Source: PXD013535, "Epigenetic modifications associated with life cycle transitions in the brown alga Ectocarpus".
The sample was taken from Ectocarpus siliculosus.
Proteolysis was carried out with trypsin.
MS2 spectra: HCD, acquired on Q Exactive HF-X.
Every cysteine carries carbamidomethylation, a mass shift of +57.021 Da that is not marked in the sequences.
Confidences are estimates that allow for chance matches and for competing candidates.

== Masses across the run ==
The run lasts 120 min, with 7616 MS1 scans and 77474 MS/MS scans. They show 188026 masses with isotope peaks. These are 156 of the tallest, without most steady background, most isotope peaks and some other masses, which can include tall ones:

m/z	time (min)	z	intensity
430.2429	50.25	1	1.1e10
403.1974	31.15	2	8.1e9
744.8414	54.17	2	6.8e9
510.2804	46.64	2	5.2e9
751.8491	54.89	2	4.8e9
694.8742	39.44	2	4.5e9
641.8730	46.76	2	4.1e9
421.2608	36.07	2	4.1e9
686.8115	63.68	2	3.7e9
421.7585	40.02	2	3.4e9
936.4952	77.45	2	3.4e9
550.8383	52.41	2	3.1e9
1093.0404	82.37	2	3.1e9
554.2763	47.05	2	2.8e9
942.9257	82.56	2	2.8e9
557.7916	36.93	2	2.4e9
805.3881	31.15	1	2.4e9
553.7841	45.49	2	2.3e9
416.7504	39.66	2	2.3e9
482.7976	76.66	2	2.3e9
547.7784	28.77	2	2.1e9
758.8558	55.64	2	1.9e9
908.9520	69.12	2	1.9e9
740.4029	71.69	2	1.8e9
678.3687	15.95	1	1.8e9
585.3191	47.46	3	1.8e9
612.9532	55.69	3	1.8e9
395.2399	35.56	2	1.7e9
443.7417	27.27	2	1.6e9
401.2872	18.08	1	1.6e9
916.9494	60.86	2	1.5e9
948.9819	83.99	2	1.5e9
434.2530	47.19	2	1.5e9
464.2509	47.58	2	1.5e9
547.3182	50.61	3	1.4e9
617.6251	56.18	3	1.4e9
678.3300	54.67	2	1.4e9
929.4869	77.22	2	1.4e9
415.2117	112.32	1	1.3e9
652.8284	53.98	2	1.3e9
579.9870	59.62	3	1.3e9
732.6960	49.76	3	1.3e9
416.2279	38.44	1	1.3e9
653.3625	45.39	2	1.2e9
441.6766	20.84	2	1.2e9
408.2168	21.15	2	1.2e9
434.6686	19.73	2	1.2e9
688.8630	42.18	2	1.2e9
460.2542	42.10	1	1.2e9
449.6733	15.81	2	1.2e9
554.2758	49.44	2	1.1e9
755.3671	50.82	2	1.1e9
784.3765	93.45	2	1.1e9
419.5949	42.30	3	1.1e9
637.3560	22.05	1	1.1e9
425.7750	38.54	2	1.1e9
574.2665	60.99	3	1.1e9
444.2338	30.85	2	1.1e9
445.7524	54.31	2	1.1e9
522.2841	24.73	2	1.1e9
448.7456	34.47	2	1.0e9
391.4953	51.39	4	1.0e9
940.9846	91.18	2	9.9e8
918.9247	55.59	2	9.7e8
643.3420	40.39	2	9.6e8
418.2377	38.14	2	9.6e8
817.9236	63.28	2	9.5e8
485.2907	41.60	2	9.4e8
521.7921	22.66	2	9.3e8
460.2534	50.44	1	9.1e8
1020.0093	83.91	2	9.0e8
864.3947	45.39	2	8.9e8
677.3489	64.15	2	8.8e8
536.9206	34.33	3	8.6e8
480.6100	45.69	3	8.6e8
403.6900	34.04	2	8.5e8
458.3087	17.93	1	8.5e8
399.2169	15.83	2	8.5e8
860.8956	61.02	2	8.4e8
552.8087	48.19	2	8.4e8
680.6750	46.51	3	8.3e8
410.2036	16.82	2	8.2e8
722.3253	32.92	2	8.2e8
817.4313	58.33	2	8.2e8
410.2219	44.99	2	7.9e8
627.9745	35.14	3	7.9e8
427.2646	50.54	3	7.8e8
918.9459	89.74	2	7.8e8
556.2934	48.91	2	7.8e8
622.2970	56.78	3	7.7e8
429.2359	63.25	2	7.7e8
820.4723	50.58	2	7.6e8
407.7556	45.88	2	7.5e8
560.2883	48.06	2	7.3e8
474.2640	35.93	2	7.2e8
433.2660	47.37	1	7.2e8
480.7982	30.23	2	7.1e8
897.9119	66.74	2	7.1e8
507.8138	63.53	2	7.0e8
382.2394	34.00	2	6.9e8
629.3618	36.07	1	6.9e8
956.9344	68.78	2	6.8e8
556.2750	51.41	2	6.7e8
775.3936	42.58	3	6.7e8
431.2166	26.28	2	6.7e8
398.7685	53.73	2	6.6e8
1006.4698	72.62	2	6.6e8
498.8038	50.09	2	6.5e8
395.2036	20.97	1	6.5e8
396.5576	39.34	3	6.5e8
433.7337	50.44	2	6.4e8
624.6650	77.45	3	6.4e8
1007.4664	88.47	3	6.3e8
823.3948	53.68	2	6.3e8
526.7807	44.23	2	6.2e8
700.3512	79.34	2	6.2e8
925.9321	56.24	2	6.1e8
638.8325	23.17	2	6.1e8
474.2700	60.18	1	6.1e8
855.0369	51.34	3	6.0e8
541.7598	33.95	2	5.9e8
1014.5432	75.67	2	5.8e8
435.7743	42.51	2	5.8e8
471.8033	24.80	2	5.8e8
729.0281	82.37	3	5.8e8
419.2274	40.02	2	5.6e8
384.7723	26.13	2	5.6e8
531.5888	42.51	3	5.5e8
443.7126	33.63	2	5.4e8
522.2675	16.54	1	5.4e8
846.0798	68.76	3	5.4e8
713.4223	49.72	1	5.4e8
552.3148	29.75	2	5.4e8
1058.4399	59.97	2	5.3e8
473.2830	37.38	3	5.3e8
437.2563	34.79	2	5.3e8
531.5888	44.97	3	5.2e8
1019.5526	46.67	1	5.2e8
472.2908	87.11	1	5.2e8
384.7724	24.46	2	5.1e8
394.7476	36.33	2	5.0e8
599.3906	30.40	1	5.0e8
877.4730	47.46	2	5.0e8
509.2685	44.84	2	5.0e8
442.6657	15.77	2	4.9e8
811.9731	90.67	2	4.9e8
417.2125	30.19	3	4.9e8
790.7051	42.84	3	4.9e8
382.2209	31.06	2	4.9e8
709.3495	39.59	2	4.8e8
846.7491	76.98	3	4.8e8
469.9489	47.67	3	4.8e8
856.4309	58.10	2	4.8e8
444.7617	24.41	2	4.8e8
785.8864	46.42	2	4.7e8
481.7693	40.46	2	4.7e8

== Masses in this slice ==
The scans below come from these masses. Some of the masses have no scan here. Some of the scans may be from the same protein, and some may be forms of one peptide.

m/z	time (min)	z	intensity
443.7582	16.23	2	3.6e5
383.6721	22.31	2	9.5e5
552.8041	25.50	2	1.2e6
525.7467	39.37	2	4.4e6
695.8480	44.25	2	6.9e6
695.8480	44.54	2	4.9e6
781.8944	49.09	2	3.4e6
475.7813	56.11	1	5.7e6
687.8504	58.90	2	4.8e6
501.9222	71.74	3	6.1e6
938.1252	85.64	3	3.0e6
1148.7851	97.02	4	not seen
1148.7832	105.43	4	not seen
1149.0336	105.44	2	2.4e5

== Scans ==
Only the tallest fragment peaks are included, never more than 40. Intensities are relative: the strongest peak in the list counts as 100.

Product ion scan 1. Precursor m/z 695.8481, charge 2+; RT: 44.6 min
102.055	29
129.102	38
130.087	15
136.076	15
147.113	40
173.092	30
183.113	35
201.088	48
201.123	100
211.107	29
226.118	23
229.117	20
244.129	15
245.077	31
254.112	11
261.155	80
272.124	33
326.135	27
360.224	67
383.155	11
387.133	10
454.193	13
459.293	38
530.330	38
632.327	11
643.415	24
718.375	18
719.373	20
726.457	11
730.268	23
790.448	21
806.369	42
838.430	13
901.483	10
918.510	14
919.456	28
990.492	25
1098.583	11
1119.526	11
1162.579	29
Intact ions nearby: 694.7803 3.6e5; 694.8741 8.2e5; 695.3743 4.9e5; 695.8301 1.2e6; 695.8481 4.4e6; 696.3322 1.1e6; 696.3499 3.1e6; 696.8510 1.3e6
Peaks accounted for: 147.113 (y1); 261.155 (y2); 360.224 (y3); 459.293 (y4); 530.330 (y5); 643.415 (y6); 790.448 (y7); 918.510 (y8); 1162.579 (y10); 229.117 (b2); 129.102 (y1-H2O); 130.087 (y1-NH3); 244.129 (y2-NH3); 901.483 (y8-NH3); 1098.583 (y10-CH4SO); 211.107 (b2-H2O); 326.135 (b3-H2O); 730.268 (b6-H2O); 102.055 (a1); 201.123 (a2); 245.077 (internal DE)
Candidate: EVDEQM(ox)LAVVNK
Assignment confidence: very strong
Source protein: a variant or close relative of Tubulin beta chain (TUB, D8LIS3)

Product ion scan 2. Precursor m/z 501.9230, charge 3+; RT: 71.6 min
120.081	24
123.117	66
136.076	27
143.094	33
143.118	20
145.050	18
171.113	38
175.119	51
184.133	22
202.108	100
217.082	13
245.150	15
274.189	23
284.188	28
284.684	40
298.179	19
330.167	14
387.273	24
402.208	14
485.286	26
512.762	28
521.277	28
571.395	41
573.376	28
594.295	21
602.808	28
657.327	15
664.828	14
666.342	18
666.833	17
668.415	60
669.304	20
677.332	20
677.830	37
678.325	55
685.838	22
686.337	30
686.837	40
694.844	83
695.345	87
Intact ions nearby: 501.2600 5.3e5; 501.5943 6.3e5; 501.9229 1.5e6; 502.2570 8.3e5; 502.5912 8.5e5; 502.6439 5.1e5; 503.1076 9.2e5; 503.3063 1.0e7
Peaks accounted for: none made
Candidate: no reliable match

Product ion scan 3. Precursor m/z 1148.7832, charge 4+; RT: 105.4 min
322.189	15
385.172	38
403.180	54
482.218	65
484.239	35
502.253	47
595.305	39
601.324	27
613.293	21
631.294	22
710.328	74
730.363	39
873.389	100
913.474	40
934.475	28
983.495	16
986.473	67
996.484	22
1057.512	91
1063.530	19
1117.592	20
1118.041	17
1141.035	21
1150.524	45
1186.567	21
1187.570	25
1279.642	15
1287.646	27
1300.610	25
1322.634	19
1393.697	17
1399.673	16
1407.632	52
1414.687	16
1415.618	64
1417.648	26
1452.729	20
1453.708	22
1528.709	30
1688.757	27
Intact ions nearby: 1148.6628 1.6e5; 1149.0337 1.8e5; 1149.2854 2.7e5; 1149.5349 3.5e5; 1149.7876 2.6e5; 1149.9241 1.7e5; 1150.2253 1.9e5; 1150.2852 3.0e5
Peaks accounted for: 322.189 (y2); 482.218 (y3); 595.305 (y4); 710.328 (y5); 873.389 (y6); 986.473 (y7); 1057.512 (y8); 1186.567 (y9); 1300.610 (y10); 1415.618 (y11); 1528.709 (y12); 403.180 (b4); 502.253 (b5); 601.324 (b6); 730.363 (b7); 385.172 (b4-H2O); 484.239 (b5-H2O); 1187.570 (y9 iso1)
Candidate: VSDTVVEPYNATLSVHQLVENADQCFM(ox)LDNEALYDICFR
Assignment confidence: strong
Source protein: a variant or close relative of Tubulin beta chain (TUB, D8LIS3)

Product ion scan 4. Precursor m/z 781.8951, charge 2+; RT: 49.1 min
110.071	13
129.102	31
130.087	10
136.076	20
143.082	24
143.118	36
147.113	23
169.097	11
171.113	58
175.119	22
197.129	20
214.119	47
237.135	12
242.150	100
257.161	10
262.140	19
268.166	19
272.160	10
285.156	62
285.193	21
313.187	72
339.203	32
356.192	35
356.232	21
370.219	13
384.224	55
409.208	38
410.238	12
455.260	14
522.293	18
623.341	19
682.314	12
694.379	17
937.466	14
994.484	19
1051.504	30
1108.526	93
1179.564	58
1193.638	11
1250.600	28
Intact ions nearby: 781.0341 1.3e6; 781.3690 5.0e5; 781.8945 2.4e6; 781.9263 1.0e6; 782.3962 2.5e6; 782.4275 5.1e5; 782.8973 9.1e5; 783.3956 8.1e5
Peaks accounted for: 147.113 (y1); 262.140 (y2); 409.208 (y3); 522.293 (y4); 623.341 (y5); 694.379 (y6); 937.466 (y9); 994.484 (y10); 1051.504 (y11); 1108.526 (y12); 1179.564 (y13); 1250.600 (y14); 171.113 (b2); 242.150 (b3); 313.187 (b4); 384.224 (b5); 455.260 (b6); 129.102 (y1-H2O); 130.087 (y1-NH3); 143.118 (a2); 285.193 (a4); 356.232 (a5); 143.082 (internal AA); 214.119 (internal AAA); 285.156 (internal AAAA)
Candidate: AVAAAAGGGGGEATIFDK
Assignment confidence: very strong
Source protein: HIT domain-containing protein (Esi_0030_0182, D8LKN0)

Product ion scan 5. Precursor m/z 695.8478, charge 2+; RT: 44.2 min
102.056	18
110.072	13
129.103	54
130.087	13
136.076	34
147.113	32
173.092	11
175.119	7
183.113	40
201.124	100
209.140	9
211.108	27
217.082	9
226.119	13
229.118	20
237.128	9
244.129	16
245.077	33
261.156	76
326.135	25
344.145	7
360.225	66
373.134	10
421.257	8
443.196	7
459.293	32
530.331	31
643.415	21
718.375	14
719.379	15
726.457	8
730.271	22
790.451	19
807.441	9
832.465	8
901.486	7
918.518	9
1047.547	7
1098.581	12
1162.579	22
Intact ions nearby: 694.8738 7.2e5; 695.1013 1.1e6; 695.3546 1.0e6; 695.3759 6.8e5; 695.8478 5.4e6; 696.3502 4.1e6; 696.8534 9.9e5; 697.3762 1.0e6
The same precursor as scan 1 and at about the same time. The peaks in common include scan 1's y1, y2, y3, y4, y5, y6, y7 and y10.
Peaks accounted for: 147.113 (y1); 261.156 (y2); 360.225 (y3); 459.293 (y4); 530.331 (y5); 643.415 (y6); 790.451 (y7); 1047.547 (y9); 1162.579 (y10); 229.118 (b2); 344.145 (b3); 129.103 (y1-H2O); 130.087 (y1-NH3); 244.129 (y2-NH3); 901.486 (y8-NH3); 1098.581 (y10-CH4SO); 211.108 (b2-H2O); 326.135 (b3-H2O); 730.271 (b6-H2O); 102.056 (a1); 201.124 (a2); 217.082 (internal DE-CO); 245.077 (internal DE); 373.134 (internal DEQ)
Candidate: EVDEQM(ox)LAVVNK
Assignment confidence: very strong
Source protein: a variant or close relative of Tubulin beta chain (TUB, D8LIS3)

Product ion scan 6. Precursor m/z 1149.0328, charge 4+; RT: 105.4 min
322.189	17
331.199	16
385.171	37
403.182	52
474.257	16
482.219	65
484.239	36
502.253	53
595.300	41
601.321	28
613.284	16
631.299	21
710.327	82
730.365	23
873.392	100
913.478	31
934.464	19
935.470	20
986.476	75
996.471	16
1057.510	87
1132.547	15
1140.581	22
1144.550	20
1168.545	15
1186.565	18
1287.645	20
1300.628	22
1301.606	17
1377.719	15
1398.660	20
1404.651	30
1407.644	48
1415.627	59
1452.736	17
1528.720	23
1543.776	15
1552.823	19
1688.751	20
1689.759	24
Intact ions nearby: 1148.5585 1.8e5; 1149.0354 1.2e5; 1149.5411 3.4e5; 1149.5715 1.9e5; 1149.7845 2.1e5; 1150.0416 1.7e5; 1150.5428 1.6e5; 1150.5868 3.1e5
Peaks accounted for: 322.189 (y2); 482.219 (y3); 595.300 (y4); 710.327 (y5); 873.392 (y6); 986.476 (y7); 1057.510 (y8); 1186.565 (y9); 1415.627 (y11); 1528.720 (y12); 403.182 (b4); 502.253 (b5); 601.321 (b6); 730.365 (b7); 1168.545 (y9-H2O); 385.171 (b4-H2O); 484.239 (b5-H2O); 474.257 (a5)
Candidate: VSDTVVEPYNATLSVHQLVENADQCFM(ox)LDNEALYDICFR with an M+1 precursor
Assignment confidence: moderate
Runners-up: VSDTVVEPYNATLSVH(ox)QLVENADQCFMLDNEALYDICFR with an M+1 precursor, very weak
Localization is not certain.
Source protein: a variant or close relative of Tubulin beta chain (TUB, D8LIS3), if the peptide is right

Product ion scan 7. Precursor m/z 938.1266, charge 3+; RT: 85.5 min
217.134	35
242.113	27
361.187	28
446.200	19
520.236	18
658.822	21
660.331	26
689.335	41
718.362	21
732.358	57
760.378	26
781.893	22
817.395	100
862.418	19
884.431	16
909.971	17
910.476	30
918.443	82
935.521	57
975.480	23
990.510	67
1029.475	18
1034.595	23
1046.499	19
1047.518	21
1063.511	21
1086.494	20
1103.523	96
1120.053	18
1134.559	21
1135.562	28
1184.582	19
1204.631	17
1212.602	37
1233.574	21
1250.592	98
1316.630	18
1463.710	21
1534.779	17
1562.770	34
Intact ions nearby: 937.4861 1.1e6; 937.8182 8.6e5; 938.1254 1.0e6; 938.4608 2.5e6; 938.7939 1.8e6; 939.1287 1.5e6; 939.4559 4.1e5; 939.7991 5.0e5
Peaks accounted for: 689.335 (y6); 760.378 (y7); 817.395 (y8); 918.443 (y9); 1046.499 (y10); 1103.523 (y11); 1250.592 (y12); 1063.511 (y19++); 1120.053 (y20++); 1212.602 (y22++); 242.113 (b3); 446.200 (b5); 990.510 (b9); 1316.630 (b12); 658.822 (b12++); 1463.710 (b13); 732.358 (b13++); 1562.770 (b14); 781.893 (b14++); 1029.475 (y10-NH3); 1086.494 (y11-NH3); 1233.574 (y12-NH3); 1184.582 (b11-H2O); 1534.779 (a14); 361.187 (internal NFV)
Candidate: SGPFGQLFRPDNFVFGQTGAGNNWAK
Assignment confidence: very strong
Source protein: a variant or close relative of Tubulin beta chain (TUB, D8LIS3)

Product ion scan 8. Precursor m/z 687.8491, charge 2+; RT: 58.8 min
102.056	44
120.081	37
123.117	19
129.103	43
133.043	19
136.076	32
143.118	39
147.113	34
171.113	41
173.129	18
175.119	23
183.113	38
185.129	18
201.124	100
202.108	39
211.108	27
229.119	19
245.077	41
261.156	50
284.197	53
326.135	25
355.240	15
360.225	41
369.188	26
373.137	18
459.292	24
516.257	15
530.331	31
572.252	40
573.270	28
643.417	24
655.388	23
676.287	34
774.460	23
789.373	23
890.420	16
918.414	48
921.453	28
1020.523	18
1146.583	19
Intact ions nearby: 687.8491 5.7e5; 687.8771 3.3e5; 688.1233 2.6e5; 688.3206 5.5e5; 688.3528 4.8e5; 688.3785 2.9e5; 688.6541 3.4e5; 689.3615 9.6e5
Against scan 5, this peptide measures about 16.00 Da lighter. The peaks in common include scan 5's b2, y1, y2, y3, y4, y5 and y6. Moved by the same mass: that scan's y7 to 774.460, y10 to 1146.583.
Peaks accounted for: 147.113 (y1); 261.156 (y2); 360.225 (y3); 459.292 (y4); 530.331 (y5); 643.417 (y6); 774.460 (y7); 1146.583 (y10); 229.119 (b2); 129.103 (y1-H2O); 211.108 (b2-H2O); 326.135 (b3-H2O); 102.056 (a1); 201.124 (a2); 284.197 (internal LAV); 373.137 (internal DEQ)
Candidate: EVDEQMLAVVNK
Assignment confidence: very strong
Source protein: a variant or close relative of Tubulin beta chain (TUB, D8LIS3)

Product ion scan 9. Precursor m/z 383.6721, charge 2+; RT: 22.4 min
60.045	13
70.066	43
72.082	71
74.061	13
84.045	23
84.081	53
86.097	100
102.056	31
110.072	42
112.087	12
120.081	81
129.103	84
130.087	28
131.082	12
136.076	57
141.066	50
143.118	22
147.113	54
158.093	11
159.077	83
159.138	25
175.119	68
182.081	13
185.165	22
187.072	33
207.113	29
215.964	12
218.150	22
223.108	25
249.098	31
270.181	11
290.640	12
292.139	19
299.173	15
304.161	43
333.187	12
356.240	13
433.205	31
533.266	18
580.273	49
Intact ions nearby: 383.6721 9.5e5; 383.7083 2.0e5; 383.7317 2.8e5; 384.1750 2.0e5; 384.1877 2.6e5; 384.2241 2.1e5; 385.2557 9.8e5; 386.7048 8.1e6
Peaks accounted for: none made
Candidate: no reliable match

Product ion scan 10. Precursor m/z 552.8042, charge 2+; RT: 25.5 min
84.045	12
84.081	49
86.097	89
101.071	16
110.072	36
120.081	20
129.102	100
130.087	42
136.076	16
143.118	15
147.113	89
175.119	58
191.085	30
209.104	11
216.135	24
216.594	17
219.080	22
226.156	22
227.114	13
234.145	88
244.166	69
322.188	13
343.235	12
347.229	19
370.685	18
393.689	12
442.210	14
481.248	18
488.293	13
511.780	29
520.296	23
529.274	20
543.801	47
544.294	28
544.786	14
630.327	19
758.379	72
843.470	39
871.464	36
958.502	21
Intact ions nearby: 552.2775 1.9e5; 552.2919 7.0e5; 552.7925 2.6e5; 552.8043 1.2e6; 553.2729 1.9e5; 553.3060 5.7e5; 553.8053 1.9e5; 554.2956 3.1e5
Peaks accounted for: 147.113 (y1); 234.145 (y2); 347.229 (y3); 529.274 (b5); 630.327 (b6); 758.379 (b7); 871.464 (b8); 958.502 (b9); 129.102 (y1-H2O); 130.087 (y1-NH3); 216.135 (y2-H2O); 227.114 (b2-NH3); 370.685 (b7-H2O++); 843.470 (a8); 543.801 (prec-H2O++); 544.294 (prec-NH3++); 84.045 (imm(Q-NH3)); 84.081 (imm(K-NH3)); 86.097 (imm(L/I)); 101.071 (imm(Q))
Candidate: SRDGLTQLSK
Assignment confidence: very strong
Source protein: HIT domain-containing protein (Esi_0030_0182, D8LKN0)

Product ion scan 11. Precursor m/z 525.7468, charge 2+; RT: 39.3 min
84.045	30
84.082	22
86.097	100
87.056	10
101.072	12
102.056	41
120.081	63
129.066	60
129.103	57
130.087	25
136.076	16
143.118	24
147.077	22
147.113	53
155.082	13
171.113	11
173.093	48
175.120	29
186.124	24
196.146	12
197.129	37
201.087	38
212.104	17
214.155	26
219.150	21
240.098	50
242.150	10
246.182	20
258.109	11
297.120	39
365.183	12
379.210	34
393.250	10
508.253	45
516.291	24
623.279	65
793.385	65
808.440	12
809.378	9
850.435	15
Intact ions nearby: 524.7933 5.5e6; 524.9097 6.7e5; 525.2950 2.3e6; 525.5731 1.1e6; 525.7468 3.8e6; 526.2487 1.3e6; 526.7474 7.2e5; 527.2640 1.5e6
Peaks accounted for: 175.120 (y1); 379.210 (y3); 508.253 (y4); 623.279 (y5); 793.385 (y7); 258.109 (b2); 240.098 (b2-H2O); 297.120 (b3-H2O); 102.056 (a1); 143.118 (internal GL-CO); 171.113 (internal GL); 84.045 (imm(E-H2O)); 86.097 (imm(L/I)); 101.072 (imm(Q)); 120.081 (imm(F))
Candidate: EQGLDEGFR
Assignment confidence: very strong
Source protein: HIT domain-containing protein (Esi_0030_0182, D8LKN0)

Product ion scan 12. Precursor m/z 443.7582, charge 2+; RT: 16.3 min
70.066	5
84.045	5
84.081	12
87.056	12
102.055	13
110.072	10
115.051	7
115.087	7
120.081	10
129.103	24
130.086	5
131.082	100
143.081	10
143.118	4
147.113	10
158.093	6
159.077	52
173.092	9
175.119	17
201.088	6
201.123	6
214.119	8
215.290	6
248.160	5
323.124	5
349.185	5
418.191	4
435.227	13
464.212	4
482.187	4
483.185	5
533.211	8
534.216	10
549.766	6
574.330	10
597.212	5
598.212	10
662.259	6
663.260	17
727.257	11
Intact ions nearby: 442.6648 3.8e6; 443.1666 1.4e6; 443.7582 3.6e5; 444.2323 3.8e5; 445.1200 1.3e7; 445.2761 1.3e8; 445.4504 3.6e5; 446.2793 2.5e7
Peaks accounted for: 147.113 (y1); 574.330 (y5); 143.081 (b2); 214.119 (b3); 129.103 (y1-H2O); 130.086 (y1-NH3); 115.087 (a2); 70.066 (imm(P)); 84.081 (imm(K-NH3))
Candidate: AAAVSSRPK
Assignment confidence: moderate
Runners-up: AAAALERGK, very weak
The evidence is split between these peptides.
Source protein: Uncharacterized protein (Esi_0113_0065, D8LD54), if the peptide is right

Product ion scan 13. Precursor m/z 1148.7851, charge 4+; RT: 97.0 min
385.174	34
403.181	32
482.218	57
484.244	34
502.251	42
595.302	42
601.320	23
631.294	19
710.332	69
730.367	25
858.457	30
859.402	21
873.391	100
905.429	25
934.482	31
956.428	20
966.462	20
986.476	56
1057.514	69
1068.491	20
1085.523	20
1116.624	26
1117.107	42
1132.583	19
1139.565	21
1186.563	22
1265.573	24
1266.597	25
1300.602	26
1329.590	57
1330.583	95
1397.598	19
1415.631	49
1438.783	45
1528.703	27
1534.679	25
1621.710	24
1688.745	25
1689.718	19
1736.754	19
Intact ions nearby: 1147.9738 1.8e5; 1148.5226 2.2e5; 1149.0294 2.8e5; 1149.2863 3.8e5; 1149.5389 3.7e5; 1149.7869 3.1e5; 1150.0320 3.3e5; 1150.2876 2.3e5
The same precursor as scan 3, but 8 min earlier. Shared peaks include that scan's y5, y6, y7, y8, y9, y10, y11 and y12.
Peaks accounted for: 482.218 (y3); 595.302 (y4); 710.332 (y5); 873.391 (y6); 986.476 (y7); 1057.514 (y8); 1186.563 (y9); 1300.602 (y10); 1415.631 (y11); 1528.703 (y12); 1068.491 (y26+++); 403.181 (b4); 502.251 (b5); 601.320 (b6); 730.367 (b7); 1397.598 (y11-H2O); 385.174 (b4-H2O); 484.244 (b5-H2O); 1139.565 (b21-H2O++)
Candidate: VSDTVVEPYNATLSVHQLVENADQCFM(ox)LDNEALYDICFR
Assignment confidence: strong
Source protein: a variant or close relative of Tubulin beta chain (TUB, D8LIS3)

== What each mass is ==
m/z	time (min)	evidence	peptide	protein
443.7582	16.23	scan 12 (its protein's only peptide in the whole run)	AAAVSSRPK (uncertain)	Uncharacterized protein (D8LD54), if the peptide is right (rests on one peptide)
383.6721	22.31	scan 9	unknown	-
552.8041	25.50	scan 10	SRDGLTQLSK	HIT domain-containing protein (D8LKN0)
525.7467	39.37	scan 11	EQGLDEGFR	HIT domain-containing protein (D8LKN0)
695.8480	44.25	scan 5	EVDEQM(ox)LAVVNK	a variant or close relative of TUB
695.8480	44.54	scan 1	EVDEQM(ox)LAVVNK	a variant or close relative of TUB
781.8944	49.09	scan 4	AVAAAAGGGGGEATIFDK	HIT domain-containing protein (D8LKN0)
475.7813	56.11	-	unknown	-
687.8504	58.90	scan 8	EVDEQMLAVVNK	a variant or close relative of TUB
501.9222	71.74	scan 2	unknown	-
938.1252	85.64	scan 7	SGPFGQLFRPDNFVFGQTGAGNNWAK	a variant or close relative of TUB
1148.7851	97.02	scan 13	VSDTVVEPYNATLSVHQLVENADQCFM(ox)LDNEALYDICFR	a variant or close relative of TUB
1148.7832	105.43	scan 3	VSDTVVEPYNATLSVHQLVENADQCFM(ox)LDNEALYDICFR	a variant or close relative of TUB
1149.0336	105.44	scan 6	VSDTVVEPYNATLSVHQLVENADQCFM(ox)LDNEALYDICFR with an M+1 precursor (uncertain)	a variant or close relative of TUB, if the peptide is right

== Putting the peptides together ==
- Scans 1, 3, 5, 7, 8 and 13: 3 peptides of Tubulin beta chain (TUB, D8LIS3) or of its close relatives. Scan 6 may belong here too.
- Scans 4, 10 and 11: 3 peptides of HIT domain-containing protein (Esi_0030_0182, D8LKN0). These scans cover residues 81-98, 135-144 and 166-174 of its 205 residues.